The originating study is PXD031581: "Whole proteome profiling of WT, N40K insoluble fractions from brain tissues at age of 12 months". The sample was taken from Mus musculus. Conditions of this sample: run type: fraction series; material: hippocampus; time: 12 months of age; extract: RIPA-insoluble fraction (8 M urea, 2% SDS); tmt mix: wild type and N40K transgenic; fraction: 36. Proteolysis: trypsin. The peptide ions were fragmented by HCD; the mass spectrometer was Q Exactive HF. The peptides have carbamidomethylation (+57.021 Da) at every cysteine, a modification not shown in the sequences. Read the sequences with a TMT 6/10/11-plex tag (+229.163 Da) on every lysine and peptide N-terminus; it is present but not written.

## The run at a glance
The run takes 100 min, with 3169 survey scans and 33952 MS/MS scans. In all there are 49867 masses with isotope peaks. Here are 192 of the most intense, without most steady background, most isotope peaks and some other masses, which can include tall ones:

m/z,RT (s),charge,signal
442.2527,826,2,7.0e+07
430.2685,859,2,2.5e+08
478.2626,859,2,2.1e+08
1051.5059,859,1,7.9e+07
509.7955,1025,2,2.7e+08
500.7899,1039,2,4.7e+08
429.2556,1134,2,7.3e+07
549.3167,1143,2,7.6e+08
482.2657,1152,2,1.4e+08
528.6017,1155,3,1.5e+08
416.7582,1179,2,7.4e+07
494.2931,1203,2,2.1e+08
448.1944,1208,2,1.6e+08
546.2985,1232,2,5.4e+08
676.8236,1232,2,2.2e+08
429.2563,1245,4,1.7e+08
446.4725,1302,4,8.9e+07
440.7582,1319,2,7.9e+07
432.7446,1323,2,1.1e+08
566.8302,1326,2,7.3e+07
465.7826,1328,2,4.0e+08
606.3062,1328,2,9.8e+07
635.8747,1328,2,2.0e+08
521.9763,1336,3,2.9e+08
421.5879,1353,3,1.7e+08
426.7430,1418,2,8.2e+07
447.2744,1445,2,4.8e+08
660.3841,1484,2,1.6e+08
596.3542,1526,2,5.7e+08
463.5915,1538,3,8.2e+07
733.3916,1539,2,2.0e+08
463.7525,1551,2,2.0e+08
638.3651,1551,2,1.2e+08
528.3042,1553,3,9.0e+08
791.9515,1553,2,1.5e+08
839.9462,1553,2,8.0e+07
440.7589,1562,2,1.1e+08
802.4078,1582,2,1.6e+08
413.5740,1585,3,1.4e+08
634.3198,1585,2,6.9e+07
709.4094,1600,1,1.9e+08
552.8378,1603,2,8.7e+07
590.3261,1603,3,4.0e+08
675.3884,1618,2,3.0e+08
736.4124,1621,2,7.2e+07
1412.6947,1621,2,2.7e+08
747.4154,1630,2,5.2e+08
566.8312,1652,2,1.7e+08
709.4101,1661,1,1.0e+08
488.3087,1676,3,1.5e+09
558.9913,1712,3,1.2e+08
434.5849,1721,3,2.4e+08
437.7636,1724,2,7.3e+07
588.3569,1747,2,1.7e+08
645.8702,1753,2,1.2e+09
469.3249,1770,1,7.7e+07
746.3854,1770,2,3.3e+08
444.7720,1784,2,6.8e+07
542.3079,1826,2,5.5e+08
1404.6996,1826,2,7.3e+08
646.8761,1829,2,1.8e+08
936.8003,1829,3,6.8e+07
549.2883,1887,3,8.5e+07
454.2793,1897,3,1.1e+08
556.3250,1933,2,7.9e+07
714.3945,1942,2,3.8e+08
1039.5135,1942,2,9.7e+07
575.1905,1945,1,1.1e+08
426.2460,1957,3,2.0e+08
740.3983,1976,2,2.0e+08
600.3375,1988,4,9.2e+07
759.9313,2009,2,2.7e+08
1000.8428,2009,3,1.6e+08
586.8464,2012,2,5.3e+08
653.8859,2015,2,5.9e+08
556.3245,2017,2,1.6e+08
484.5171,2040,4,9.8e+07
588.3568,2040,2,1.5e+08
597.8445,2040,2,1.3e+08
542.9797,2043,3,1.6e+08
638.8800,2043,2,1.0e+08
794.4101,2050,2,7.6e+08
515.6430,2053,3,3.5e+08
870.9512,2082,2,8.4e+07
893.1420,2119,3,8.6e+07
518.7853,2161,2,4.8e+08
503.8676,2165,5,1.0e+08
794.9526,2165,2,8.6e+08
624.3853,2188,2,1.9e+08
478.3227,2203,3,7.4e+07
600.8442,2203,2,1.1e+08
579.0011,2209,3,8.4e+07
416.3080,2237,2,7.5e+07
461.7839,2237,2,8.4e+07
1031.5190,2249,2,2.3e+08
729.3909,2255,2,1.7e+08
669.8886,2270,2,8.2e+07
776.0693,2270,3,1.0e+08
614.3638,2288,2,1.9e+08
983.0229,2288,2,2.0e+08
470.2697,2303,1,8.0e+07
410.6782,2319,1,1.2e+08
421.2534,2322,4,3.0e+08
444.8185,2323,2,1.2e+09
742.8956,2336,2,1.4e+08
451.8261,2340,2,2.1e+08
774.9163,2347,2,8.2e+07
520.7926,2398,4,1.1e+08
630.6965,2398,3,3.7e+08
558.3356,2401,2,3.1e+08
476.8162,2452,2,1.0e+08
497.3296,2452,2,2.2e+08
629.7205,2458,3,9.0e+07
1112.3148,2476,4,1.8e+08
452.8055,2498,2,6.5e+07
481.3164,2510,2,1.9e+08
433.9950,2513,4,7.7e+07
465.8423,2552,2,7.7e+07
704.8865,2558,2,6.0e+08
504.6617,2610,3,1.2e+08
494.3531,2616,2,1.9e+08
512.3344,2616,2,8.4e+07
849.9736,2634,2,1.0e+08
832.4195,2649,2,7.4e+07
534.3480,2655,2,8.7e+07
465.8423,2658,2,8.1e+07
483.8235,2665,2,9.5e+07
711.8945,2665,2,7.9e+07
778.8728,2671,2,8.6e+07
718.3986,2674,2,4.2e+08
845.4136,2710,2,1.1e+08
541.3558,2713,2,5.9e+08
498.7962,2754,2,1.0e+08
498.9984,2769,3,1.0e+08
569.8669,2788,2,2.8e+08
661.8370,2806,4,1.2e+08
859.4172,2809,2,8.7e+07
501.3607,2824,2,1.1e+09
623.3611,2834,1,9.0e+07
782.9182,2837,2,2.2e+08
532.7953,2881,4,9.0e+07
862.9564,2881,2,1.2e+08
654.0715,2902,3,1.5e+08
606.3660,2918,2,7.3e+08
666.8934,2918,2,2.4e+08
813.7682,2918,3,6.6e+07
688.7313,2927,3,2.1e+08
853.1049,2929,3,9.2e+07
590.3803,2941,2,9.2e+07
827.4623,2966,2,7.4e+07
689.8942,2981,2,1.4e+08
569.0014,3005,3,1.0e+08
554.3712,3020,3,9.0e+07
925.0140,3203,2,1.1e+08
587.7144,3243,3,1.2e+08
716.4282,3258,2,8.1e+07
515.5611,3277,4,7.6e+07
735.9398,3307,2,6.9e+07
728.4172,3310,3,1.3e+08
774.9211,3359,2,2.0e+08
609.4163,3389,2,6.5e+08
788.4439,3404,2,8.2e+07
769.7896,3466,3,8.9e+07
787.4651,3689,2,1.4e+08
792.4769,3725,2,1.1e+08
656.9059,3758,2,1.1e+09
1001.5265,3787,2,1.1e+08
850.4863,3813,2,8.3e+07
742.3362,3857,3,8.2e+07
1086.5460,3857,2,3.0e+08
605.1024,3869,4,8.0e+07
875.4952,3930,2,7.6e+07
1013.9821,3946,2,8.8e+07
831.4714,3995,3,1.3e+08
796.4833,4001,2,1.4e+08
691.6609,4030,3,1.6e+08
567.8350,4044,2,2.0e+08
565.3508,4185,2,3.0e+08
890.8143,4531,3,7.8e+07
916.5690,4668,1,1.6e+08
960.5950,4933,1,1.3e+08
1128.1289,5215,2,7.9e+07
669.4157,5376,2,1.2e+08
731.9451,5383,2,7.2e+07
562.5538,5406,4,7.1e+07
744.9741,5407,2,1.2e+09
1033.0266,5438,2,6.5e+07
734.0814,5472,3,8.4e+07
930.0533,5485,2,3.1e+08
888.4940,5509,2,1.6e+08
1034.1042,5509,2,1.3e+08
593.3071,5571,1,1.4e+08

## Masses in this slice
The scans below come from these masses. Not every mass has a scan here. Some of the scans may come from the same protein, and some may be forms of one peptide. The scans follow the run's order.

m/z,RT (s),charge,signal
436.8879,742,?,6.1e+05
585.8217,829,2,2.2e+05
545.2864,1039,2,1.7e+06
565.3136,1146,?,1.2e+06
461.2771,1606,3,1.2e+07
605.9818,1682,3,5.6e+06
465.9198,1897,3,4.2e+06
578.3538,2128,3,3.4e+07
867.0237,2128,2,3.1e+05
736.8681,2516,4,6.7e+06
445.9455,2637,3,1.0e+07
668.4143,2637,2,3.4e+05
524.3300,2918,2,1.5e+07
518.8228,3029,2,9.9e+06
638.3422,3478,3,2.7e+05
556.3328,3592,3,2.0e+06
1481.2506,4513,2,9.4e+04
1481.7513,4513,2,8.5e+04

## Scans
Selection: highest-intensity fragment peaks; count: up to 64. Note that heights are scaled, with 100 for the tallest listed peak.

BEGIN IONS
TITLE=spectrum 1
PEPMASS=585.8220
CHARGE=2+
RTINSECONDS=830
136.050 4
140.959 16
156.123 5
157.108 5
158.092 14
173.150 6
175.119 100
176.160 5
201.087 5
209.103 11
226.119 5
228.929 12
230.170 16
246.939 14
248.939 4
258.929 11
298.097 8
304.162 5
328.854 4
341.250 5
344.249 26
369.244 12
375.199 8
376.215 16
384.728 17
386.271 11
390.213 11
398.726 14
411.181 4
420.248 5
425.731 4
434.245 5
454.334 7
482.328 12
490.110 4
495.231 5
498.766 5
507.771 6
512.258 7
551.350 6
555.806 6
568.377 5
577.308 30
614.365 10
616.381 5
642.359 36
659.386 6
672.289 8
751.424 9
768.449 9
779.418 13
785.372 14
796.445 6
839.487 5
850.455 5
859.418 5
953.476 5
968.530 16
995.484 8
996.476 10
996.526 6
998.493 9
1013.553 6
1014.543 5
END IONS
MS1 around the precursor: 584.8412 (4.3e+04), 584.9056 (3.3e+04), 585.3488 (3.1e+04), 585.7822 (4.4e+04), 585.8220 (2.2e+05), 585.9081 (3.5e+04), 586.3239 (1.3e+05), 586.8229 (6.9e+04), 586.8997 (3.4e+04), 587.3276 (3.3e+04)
Match: RLCHAER
Confidence in the match: 0.99
Source protein: Cytoplasmic FMR1-interacting protein 2 (Cyfip2, Q5SQX6) (or a close relative)
Annotated peaks:
157.11: y1-H2O
158.09: y1-NH3
175.12: y1
201.09: AE internal
209.10: HA internal
230.17: intact tag
298.10: CH internal
304.16: y2
375.20: y3
386.27: b1
390.21: b4-NH3++
398.73: b4++
411.18: LCH internal
425.73: b5-NH3++
434.25: b5++
482.33: b2-NH3
495.23: y4-NH3
498.77: b6++
512.26: y4
577.31: prec-NH3++
642.36: b3-NH3
659.39: b3
672.29: y5
768.45: a4
779.42: b4-NH3
785.37: y6
796.45: b4
850.46: b5-NH3
968.53: a6
996.53: b6

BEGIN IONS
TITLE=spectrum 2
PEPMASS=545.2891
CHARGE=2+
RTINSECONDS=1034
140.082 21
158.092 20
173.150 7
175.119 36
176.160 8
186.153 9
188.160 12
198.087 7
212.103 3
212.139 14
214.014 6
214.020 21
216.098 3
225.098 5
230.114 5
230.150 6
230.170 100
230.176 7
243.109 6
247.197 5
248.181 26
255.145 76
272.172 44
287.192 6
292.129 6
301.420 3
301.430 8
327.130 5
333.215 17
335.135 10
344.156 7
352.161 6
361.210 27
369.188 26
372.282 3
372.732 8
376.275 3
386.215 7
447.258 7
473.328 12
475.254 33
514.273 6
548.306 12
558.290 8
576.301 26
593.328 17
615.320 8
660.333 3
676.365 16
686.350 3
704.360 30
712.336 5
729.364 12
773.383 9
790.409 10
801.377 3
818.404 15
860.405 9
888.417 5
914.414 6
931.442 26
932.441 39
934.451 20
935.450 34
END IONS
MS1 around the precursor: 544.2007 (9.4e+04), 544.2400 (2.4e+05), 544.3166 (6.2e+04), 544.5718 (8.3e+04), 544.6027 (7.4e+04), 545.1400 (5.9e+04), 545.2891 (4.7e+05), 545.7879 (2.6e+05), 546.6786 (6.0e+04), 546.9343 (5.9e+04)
Match: MNTQNPR
Confidence in the match: 0.99
Source protein: Inositol polyphosphate 5-phosphatase OCRL (Ocrl, Q6NVF0)
Annotated peaks:
158.09: y1-NH3
175.12: y1
198.09: NT-H2O internal
212.10: NP internal
216.10: NT internal
230.11: TQ internal
230.17: intact tag
243.11: QN internal
255.15: y2-NH3
272.17: y2
333.22: a1
344.16: NTQ internal
361.21: b1
369.19: y3-NH3
386.22: y3
447.26: a2
475.25: b2
514.27: y4
548.31: a3
558.29: b3-H2O
576.30: b3
615.32: y5
676.37: a4
686.35: b4-H2O
704.36: b4
712.34: y6-NH3
729.36: y6
790.41: a5
801.38: b5-NH3
818.40: b5

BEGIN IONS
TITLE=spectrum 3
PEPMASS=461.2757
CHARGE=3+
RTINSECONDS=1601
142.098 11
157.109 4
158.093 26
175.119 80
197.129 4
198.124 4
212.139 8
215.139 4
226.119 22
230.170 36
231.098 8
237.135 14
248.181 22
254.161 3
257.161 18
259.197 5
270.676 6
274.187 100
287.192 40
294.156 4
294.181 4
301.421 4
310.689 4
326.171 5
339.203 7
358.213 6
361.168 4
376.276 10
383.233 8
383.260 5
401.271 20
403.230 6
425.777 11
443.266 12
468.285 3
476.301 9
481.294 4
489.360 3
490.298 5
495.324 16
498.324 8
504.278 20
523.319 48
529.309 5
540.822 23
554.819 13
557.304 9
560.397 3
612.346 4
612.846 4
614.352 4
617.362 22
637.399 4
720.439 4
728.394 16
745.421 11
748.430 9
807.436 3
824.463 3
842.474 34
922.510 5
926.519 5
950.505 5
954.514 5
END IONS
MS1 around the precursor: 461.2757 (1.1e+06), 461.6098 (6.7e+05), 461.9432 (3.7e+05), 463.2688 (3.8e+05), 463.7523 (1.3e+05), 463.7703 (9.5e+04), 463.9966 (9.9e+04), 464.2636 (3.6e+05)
Match: GPRPQLTEVR
Confidence in the match: 0.99
Source protein: Tetratricopeptide repeat protein 7B (Ttc7b, E9Q6P5)
Annotated peaks:
157.11: y1-H2O
158.09: y1-NH3
175.12: y1
197.13: LT-H2O internal
198.12: PQ-CO internal
215.14: LT internal
226.12: PQ internal
230.17: intact tag
231.10: TE internal
254.16: PR internal
257.16: y2-NH3
259.20: a1
270.68: b3++
274.19: y2
287.19: b1
310.69: b4-NH3++
339.20: PQL internal
383.23: b5++
403.23: y3
481.29: b7-H2O++
490.30: b7++
504.28: y4
523.32: b3-NH3
554.82: b8++
617.36: y5
637.40: b4
728.39: y6-NH3
745.42: y6
748.43: b5-NH3
824.46: y7-H2O
842.47: y7

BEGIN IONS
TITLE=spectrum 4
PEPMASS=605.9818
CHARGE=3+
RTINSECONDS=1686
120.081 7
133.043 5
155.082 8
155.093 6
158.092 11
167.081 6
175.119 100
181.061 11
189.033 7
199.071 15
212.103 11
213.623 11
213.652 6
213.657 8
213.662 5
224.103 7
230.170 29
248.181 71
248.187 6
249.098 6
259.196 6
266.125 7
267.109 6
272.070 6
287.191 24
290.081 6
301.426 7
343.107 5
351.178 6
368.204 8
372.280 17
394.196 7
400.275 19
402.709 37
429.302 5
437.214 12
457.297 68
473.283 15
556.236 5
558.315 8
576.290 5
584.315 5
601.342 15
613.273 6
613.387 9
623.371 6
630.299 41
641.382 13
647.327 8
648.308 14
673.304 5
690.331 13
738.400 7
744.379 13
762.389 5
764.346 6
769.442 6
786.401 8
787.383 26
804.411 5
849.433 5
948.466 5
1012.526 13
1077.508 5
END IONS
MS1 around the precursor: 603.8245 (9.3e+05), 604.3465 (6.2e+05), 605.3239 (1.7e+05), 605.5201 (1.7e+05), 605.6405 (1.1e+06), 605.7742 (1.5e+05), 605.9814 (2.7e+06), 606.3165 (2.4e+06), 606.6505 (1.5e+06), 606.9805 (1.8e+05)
Match: GLGPSQQDPNRFDR
Confidence in the match: 0.99
Source protein: Transient receptor potential cation channel subfamily V member 2 (Trpv2, Q9WTR1)
Annotated peaks:
120.08: imm F
155.08: GP internal
158.09: y1-NH3
175.12: y1
212.10: PN internal
230.17: intact tag
259.20: a1
287.19: b1
368.20: PNR internal
372.28: a2
394.20: y6-NH3++
400.28: b2
402.71: y6++
429.30: a3
437.21: y3
457.30: b3
556.24: PSQQD internal
576.29: y4-NH3
613.39: a5
623.37: b5-H2O
630.30: PNRFD internal
641.38: b5
690.33: y5-NH3
769.44: b6
786.40: y6-H2O
787.38: y6-NH3
804.41: y6
1012.53: b8

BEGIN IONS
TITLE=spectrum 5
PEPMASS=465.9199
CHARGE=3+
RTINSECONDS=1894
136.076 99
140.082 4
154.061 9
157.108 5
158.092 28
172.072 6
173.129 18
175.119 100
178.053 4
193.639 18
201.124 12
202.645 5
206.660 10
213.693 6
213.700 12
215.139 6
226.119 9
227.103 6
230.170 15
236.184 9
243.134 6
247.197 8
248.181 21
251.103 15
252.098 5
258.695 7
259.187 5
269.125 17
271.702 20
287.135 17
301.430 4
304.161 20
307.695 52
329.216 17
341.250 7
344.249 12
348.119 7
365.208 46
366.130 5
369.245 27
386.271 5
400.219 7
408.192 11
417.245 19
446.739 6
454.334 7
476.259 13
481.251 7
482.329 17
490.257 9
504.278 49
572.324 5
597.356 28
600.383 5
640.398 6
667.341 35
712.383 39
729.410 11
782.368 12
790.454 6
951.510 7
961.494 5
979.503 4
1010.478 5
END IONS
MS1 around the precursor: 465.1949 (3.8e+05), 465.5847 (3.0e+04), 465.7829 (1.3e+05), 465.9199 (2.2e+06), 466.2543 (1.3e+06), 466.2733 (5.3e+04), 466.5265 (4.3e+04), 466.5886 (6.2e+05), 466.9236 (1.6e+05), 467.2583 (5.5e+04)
Match: RLDDYSLER
Confidence in the match: 0.99
Source protein: Voltage-dependent P/Q-type calcium channel subunit alpha-1A (Cacna1a, P97445)
Annotated peaks:
136.08: imm Y
157.11: y1-H2O
158.09: y1-NH3
173.13: SL-CO internal
175.12: y1
193.64: b1++
201.12: SL internal
215.14: LE-CO internal
230.17: intact tag
243.13: LE internal
251.10: YS internal
287.14: y2-NH3
304.16: y2
307.70: b3++
348.12: DYS-H2O internal
365.21: b4++
366.13: DYS internal
386.27: b1
400.22: y3-NH3
417.25: y3
446.74: b5++
481.25: b6-H2O++
482.33: b2-NH3
490.26: b6++
504.28: y4
597.36: b3-NH3
667.34: y5
712.38: b4-NH3
729.41: b4
782.37: y6
951.51: a6
961.49: b6-H2O
979.50: b6
1010.48: y8

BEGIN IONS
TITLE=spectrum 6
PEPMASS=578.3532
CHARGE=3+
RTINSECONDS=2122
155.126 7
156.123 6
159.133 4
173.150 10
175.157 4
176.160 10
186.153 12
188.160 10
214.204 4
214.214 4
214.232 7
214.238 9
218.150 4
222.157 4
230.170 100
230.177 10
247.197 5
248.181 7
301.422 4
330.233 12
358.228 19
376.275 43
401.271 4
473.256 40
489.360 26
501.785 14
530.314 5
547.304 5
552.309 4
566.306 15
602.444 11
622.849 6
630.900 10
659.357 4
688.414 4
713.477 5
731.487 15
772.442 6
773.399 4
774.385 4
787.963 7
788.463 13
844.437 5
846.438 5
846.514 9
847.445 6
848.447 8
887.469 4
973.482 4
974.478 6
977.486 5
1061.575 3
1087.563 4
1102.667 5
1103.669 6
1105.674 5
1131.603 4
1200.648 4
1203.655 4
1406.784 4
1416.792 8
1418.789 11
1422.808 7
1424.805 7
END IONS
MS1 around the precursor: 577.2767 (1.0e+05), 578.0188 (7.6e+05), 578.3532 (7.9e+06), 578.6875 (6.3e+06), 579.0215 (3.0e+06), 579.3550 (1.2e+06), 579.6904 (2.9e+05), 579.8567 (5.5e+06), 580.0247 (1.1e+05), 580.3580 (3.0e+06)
Match: QDGKDEIIK
Confidence in the match: 0.99
Source protein: Cytoplasmic FMR1-interacting protein 2 (Cyfip2, Q5SQX6)
Annotated peaks:
230.17: intact tag
330.23: a1
358.23: b1
376.28: y1
473.26: b2
489.36: y2
501.79: b5++
530.31: DGK internal
566.31: b6++
602.44: y3
622.85: b7++
630.90: y7++
659.36: GKDE internal
688.41: y8++
713.48: y4-H2O
731.49: y4
846.51: y5
1131.60: b6

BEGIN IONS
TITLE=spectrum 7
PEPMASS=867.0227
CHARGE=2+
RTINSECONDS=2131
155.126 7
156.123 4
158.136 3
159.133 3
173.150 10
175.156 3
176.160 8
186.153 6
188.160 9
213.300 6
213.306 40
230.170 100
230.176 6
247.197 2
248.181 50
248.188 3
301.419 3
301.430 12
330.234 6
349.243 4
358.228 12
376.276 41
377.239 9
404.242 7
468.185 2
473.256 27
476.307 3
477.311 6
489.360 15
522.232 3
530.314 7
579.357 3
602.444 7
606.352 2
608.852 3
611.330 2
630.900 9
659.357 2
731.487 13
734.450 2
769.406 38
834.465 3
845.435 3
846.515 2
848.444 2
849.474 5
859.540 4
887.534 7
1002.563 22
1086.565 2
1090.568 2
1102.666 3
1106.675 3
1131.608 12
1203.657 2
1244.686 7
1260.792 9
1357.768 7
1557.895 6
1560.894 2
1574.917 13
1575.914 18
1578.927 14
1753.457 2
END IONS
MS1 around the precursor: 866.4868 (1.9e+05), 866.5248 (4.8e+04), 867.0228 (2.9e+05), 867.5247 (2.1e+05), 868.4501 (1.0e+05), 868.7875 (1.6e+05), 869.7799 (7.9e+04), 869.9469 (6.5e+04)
Same neutral mass as scan 6, in a different charge state and at about the same time. The peaks in common include scan 6's b2, b6, y1, y2, y3, y4, y5 and y7++.
Match: QDGKDEIIK
Confidence in the match: 0.99
Source protein: Cytoplasmic FMR1-interacting protein 2 (Cyfip2, Q5SQX6)
Annotated peaks:
230.17: intact tag
330.23: a1
358.23: b1
376.28: y1
473.26: b2
489.36: y2
530.31: DGK internal
602.44: y3
630.90: y7++
659.36: GKDE internal
731.49: y4
846.52: y5
859.54: a4
887.53: b4
1002.56: b5
1131.61: b6
1244.69: b7
1260.79: y7
1357.77: b8

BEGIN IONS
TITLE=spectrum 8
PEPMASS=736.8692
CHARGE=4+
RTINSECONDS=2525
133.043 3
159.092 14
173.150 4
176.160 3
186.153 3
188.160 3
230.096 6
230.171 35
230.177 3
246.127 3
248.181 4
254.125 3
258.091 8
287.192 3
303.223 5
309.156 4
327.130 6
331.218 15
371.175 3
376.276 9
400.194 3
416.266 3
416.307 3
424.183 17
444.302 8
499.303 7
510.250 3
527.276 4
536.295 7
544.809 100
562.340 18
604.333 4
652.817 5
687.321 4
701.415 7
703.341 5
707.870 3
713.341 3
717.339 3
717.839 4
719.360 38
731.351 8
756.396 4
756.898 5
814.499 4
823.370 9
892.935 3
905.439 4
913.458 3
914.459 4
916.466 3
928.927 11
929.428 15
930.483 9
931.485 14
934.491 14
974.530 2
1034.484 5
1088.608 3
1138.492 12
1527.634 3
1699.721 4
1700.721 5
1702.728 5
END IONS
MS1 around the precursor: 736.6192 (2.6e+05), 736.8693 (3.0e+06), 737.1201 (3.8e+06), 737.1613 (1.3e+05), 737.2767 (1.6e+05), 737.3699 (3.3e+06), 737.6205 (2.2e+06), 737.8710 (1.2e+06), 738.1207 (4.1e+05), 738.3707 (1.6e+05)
Match: TICDWEGGREPPNDPCLRGEK
Confidence in the match: 0.99
Source protein: Cytoplasmic FMR1-interacting protein 2 (Cyfip2, Q5SQX6)
Annotated peaks:
133.04: imm C(cam)
159.09: imm W
230.10: PC-CO internal
230.17: intact tag
258.09: PC internal
303.22: a1
309.16: PPN internal
327.13: PND internal
331.22: b1
371.18: PCL internal
376.28: y1
400.19: EGGR internal
416.27: y5++
416.31: a2
424.18: PPND internal
444.30: b2
527.28: PCLR internal
536.30: y7-NH3++
544.81: y7++
562.34: y3
604.33: b3
652.82: b9++
701.42: y4-NH3
707.87: y10++
713.34: PCLRGE internal
717.34: b10++
717.84: b10++ M+1
719.36: b4
756.40: y11++
756.90: y11++ M+1
814.50: y5-NH3
905.44: b5
928.93: b14++
929.43: b14++ M+1
974.53: y6-NH3
1034.48: b6
1088.61: y7

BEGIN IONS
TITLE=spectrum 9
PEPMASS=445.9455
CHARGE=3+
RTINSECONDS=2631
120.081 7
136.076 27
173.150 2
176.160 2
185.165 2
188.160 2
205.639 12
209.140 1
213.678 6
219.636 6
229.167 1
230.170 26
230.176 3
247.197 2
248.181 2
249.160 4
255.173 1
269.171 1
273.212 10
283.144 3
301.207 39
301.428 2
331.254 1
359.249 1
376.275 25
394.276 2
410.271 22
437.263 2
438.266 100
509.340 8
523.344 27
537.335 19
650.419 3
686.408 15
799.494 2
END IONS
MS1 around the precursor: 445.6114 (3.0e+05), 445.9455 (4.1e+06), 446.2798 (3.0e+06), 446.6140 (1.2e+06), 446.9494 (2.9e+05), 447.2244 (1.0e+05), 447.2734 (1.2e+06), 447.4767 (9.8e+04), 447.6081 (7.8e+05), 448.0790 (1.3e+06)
Match: AHVLYFK
Confidence in the match: 0.99
Source protein: Tetratricopeptide repeat protein 7B (Ttc7b, E9Q6P5)
Annotated peaks:
120.08: imm F
136.08: imm Y
219.64: b2++
230.17: intact tag
269.17: b3++
273.21: a1
301.21: b1
359.25: y1-NH3
376.28: y1
410.27: a2
438.27: b2
509.34: a3
523.34: y2
537.34: b3
650.42: b4
686.41: y3
799.49: y4

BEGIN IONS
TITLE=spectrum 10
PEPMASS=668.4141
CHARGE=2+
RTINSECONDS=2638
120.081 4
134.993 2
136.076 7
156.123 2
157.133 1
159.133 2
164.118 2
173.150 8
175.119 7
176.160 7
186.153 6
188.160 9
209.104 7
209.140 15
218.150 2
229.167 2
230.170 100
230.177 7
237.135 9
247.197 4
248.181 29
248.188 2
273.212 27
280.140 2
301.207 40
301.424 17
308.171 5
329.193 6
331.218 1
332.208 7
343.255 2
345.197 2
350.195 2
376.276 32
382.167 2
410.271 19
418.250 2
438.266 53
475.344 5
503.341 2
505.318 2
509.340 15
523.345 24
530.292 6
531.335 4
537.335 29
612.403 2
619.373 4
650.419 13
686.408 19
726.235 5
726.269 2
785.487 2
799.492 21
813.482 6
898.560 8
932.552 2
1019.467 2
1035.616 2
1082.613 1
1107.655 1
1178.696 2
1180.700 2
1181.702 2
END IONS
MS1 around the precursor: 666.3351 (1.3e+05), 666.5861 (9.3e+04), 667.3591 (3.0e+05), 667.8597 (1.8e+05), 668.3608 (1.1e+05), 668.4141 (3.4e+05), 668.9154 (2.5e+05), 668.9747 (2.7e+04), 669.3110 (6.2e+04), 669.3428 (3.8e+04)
The same neutral mass as scan 9, at another charge and at about the same time. Shared peaks include scan 9's b1, b2, b3, b4, y1, y2, y3 and y4.
Match: AHVLYFK
Confidence in the match: 0.99
Source protein: Tetratricopeptide repeat protein 7B (Ttc7b, E9Q6P5)
Annotated peaks:
120.08: imm F
136.08: imm Y
209.14: HV-CO internal
230.17: intact tag
237.14: HV internal
273.21: a1
301.21: b1
376.28: y1
410.27: a2
438.27: b2
509.34: a3
523.35: y2
537.34: b3
650.42: b4
686.41: y3
785.49: a5
799.49: y4
813.48: b5
898.56: y5
1035.62: y6

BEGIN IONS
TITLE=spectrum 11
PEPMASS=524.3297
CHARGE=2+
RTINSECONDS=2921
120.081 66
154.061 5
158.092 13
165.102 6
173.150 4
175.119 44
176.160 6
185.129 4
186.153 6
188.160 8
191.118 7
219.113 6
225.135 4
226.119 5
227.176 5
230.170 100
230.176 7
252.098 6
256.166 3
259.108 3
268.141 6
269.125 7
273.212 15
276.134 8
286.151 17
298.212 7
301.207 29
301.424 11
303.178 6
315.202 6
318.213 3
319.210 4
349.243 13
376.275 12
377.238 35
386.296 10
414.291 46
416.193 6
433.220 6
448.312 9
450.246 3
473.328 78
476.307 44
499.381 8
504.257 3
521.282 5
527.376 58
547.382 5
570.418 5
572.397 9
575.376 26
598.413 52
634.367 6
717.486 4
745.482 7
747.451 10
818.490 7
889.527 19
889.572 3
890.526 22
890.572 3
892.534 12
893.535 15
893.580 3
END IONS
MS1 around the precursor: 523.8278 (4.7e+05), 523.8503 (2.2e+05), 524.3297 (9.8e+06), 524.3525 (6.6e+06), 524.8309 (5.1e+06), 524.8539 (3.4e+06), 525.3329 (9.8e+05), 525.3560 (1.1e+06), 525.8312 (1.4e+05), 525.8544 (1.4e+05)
Match: ALLAFQR
Confidence in the match: 0.99
Source protein: Tetratricopeptide repeat protein 7B (Ttc7b, E9Q6P5)
Annotated peaks:
120.08: imm F
158.09: y1-NH3
175.12: y1
185.13: LA internal
191.12: AF-CO internal
219.11: AF internal
227.18: LL internal
230.17: intact tag
273.21: a1
276.13: FQ internal
286.15: y2-NH3
298.21: LLA internal
301.21: b1
303.18: y2
386.30: a2
414.29: b2
433.22: y3-NH3
450.25: y3
499.38: a3
504.26: y4-NH3
521.28: y4
527.38: b3
570.42: a4
598.41: b4
634.37: y5
717.49: a5
745.48: b5
747.45: y6

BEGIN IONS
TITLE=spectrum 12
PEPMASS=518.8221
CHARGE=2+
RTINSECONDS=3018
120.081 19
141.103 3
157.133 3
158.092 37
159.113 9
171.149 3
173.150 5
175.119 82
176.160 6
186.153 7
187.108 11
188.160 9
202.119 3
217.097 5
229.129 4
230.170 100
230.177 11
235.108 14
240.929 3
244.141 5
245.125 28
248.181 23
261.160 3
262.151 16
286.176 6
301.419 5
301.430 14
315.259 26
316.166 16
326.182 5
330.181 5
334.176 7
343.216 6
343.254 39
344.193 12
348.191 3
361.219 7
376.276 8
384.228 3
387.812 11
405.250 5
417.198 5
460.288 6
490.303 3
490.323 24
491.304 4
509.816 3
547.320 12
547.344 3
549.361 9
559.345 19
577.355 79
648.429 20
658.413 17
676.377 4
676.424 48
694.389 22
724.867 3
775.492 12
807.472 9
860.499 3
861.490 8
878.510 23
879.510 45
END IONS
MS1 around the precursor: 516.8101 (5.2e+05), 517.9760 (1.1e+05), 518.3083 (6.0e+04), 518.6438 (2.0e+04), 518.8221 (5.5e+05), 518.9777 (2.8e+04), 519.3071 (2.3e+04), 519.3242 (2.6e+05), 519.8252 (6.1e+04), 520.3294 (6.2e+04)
Match: LFSVVSR
Confidence in the match: 0.99
Source protein: Transient receptor potential cation channel subfamily V member 2 (Trpv2, Q9WTR1)
Annotated peaks:
120.08: imm F
158.09: y1-NH3
159.11: SV-CO internal
175.12: y1
187.11: SV internal
217.10: FS-H2O internal
230.17: intact tag
235.11: FS internal
244.14: y2-H2O
245.13: y2-NH3
262.15: y2
286.18: SVV internal
315.26: a1
316.17: FSV-H2O internal
334.18: FSV internal
343.25: b1
344.19: y3-NH3
361.22: y3
460.29: y4
490.32: b2
509.82: prec-H2O++
547.32: y5
549.36: a3
559.35: b3-H2O
577.36: b3
648.43: a4
658.41: b4-H2O
676.38: y6-H2O
676.42: b4
694.39: y6
775.49: b5

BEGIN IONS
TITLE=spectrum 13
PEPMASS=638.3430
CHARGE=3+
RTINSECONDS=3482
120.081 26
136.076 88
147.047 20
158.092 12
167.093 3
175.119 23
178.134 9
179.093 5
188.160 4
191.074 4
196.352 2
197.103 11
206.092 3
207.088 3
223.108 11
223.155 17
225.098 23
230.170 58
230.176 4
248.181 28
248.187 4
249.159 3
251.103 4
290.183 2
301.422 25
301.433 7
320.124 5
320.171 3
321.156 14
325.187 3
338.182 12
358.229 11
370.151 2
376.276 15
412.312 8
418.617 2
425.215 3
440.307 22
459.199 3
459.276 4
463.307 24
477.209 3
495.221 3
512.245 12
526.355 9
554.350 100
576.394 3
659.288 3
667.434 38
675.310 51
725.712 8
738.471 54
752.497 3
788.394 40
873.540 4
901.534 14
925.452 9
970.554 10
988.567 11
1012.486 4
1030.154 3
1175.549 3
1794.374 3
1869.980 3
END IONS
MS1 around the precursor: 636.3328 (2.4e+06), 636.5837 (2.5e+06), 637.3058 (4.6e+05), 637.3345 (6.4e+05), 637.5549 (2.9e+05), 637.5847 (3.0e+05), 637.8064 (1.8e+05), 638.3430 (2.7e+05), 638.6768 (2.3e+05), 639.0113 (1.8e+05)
Match: PLNIAYSHIYSSYR
Confidence in the match: 0.99
Source protein: Cytoplasmic FMR1-interacting protein 2 (Cyfip2, Q5SQX6)
Annotated peaks:
136.08: imm Y
158.09: y1-NH3
175.12: y1
197.10: SH-CO internal
207.09: SH-H2O internal
223.11: YS-CO internal
225.10: SH internal
230.17: intact tag
251.10: YS internal
320.17: y2-H2O
321.16: y2-NH3
338.18: y2
412.31: a2
425.22: y3
440.31: b2
459.20: AYSH internal
495.22: y4-NH3
512.25: y4
526.36: a3
554.35: b3
667.43: b4
675.31: y5
738.47: b5
788.39: y6
873.54: a6
901.53: b6
925.45: y7
970.55: b7-H2O
988.57: b7
1012.49: y8
1175.55: y9

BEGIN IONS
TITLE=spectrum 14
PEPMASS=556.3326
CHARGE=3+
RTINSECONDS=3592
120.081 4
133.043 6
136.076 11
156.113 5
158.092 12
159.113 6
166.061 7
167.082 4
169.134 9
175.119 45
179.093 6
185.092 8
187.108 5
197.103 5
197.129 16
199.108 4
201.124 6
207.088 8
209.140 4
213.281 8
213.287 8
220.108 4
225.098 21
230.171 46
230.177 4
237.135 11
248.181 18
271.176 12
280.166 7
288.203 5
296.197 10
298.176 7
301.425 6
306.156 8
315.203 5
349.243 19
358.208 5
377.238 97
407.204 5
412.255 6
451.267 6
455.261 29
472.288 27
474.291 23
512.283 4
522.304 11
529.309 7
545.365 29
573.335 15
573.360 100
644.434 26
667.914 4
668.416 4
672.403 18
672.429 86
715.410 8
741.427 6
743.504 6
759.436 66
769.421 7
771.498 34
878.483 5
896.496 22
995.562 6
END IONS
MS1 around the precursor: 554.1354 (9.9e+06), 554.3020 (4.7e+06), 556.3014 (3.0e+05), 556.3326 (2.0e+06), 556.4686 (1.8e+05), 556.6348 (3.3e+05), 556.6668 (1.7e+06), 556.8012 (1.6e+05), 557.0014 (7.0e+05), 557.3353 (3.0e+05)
Match: FPVVVHSVTPSLR
Confidence in the match: 0.99
Source protein: Phosphatidylinositol 4-kinase alpha (Pi4ka, E9Q3L2)
Annotated peaks:
120.08: imm F
158.09: y1-NH3
159.11: SV-CO internal
167.08: PS-H2O internal
169.13: PV-CO internal
175.12: y1
185.09: PS internal
187.11: SV internal
197.10: HS-CO internal
197.13: PV internal
199.11: TP internal
201.12: VT internal
207.09: HS-H2O internal
209.14: VH-CO internal
225.10: HS internal
230.17: intact tag
237.14: VH internal
271.18: y2-NH3
280.17: VTP-H2O internal
288.20: y2
296.20: PVV internal
298.18: VTP internal
349.24: a1
358.21: y3-NH3
377.24: b1
455.26: y4-NH3
472.29: y4
474.29: b2
545.37: a3
573.34: y5
573.36: b3
644.43: a4
672.40: y6
672.43: b4
741.43: y7-H2O
743.50: a5
759.44: y7
771.50: b5
878.48: y8-H2O
896.50: y8
995.56: y9

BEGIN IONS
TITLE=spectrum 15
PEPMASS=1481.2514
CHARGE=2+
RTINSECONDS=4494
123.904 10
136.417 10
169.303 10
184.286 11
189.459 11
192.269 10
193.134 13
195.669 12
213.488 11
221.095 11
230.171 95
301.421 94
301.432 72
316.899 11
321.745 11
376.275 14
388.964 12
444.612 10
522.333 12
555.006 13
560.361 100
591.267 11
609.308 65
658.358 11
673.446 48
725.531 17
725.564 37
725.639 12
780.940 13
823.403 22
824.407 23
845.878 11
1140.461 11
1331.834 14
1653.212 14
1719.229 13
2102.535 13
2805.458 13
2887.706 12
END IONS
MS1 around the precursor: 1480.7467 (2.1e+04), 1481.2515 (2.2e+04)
Match: YTDVDTGLGTDLSMTTQSGDLPSK as its M+1 isotope
Confidence in the match: 0.60
Next best: something unlisted (0.40)
Source protein: Voltage-dependent P/Q-type calcium channel subunit alpha-1A (Cacna1a, P97445), if the peptide is right
Annotated peaks:
230.17: intact tag
376.28: y1
560.36: y3
609.31: b3
673.45: y4
823.40: b5
824.41: b5 M+1

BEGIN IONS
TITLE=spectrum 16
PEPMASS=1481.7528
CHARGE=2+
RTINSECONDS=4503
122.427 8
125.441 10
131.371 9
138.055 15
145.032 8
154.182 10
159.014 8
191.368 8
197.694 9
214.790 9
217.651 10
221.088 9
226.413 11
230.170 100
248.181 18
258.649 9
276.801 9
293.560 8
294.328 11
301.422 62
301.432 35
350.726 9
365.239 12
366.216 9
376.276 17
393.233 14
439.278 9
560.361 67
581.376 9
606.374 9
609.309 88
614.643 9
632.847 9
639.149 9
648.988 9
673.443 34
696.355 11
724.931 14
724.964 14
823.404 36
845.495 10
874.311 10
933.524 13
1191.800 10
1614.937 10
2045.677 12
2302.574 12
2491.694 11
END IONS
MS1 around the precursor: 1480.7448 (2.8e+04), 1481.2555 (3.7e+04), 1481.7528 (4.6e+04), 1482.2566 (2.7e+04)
Match: YTDVDTGLGTDLSMTTQSGDLPSK as its M+2 isotope
Confidence in the match: 0.90
Source protein: Voltage-dependent P/Q-type calcium channel subunit alpha-1A (Cacna1a, P97445)
Annotated peaks:
230.17: intact tag
365.24: a1
376.28: y1
393.23: b1
560.36: y3
609.31: b3
673.44: y4
823.40: b5
845.50: y6

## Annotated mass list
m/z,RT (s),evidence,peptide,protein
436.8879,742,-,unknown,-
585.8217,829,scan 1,RLCHAER,Cyfip2 (or a close relative)
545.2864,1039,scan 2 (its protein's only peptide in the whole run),MNTQNPR,Ocrl (rests on one peptide)
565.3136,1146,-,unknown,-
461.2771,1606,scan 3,GPRPQLTEVR,Ttc7b
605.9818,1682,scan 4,GLGPSQQDPNRFDR,Trpv2
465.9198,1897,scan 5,RLDDYSLER,Cacna1a
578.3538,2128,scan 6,QDGKDEIIK,Cyfip2
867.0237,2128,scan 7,QDGKDEIIK,Cyfip2
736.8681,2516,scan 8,TICDWEGGREPPNDPCLRGEK,Cyfip2
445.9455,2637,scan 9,AHVLYFK,Ttc7b
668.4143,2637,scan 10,AHVLYFK,Ttc7b
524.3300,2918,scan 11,ALLAFQR,Ttc7b
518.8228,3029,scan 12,LFSVVSR,Trpv2
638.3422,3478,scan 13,PLNIAYSHIYSSYR,Cyfip2
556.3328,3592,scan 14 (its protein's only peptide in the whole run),FPVVVHSVTPSLR,Pi4ka (rests on one peptide)
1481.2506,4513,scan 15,YTDVDTGLGTDLSMTTQSGDLPSK as its M+1 isotope (uncertain),"Cacna1a, if the peptide is right"
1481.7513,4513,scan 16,YTDVDTGLGTDLSMTTQSGDLPSK as its M+2 isotope,Cacna1a

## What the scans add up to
- Scans 1, 6, 7, 8 and 13: 4 peptides of Cytoplasmic FMR1-interacting protein 2 (Cyfip2, Q5SQX6). These scans cover residues 142-148, 516-536, 892-905 and 1188-1196 of its 1253 residues. 1 of the peptides could also come from a close relative.
- Scans 3, 9, 10 and 11: 3 peptides of Tetratricopeptide repeat protein 7B (Ttc7b, E9Q6P5). These scans cover residues 70-79, 225-231 and 500-506 of its 843 residues.
- Scans 4 and 12: 2 peptides of Transient receptor potential cation channel subfamily V member 2 (Trpv2, Q9WTR1). These scans cover residues 59-72 and 75-81 of its 756 residues.
- Scans 5 and 16: 2 peptides of Voltage-dependent P/Q-type calcium channel subunit alpha-1A (Cacna1a, P97445). These scans cover residues 2086-2094 and 2122-2145 of its 2368 residues. Scan 15 may belong here too.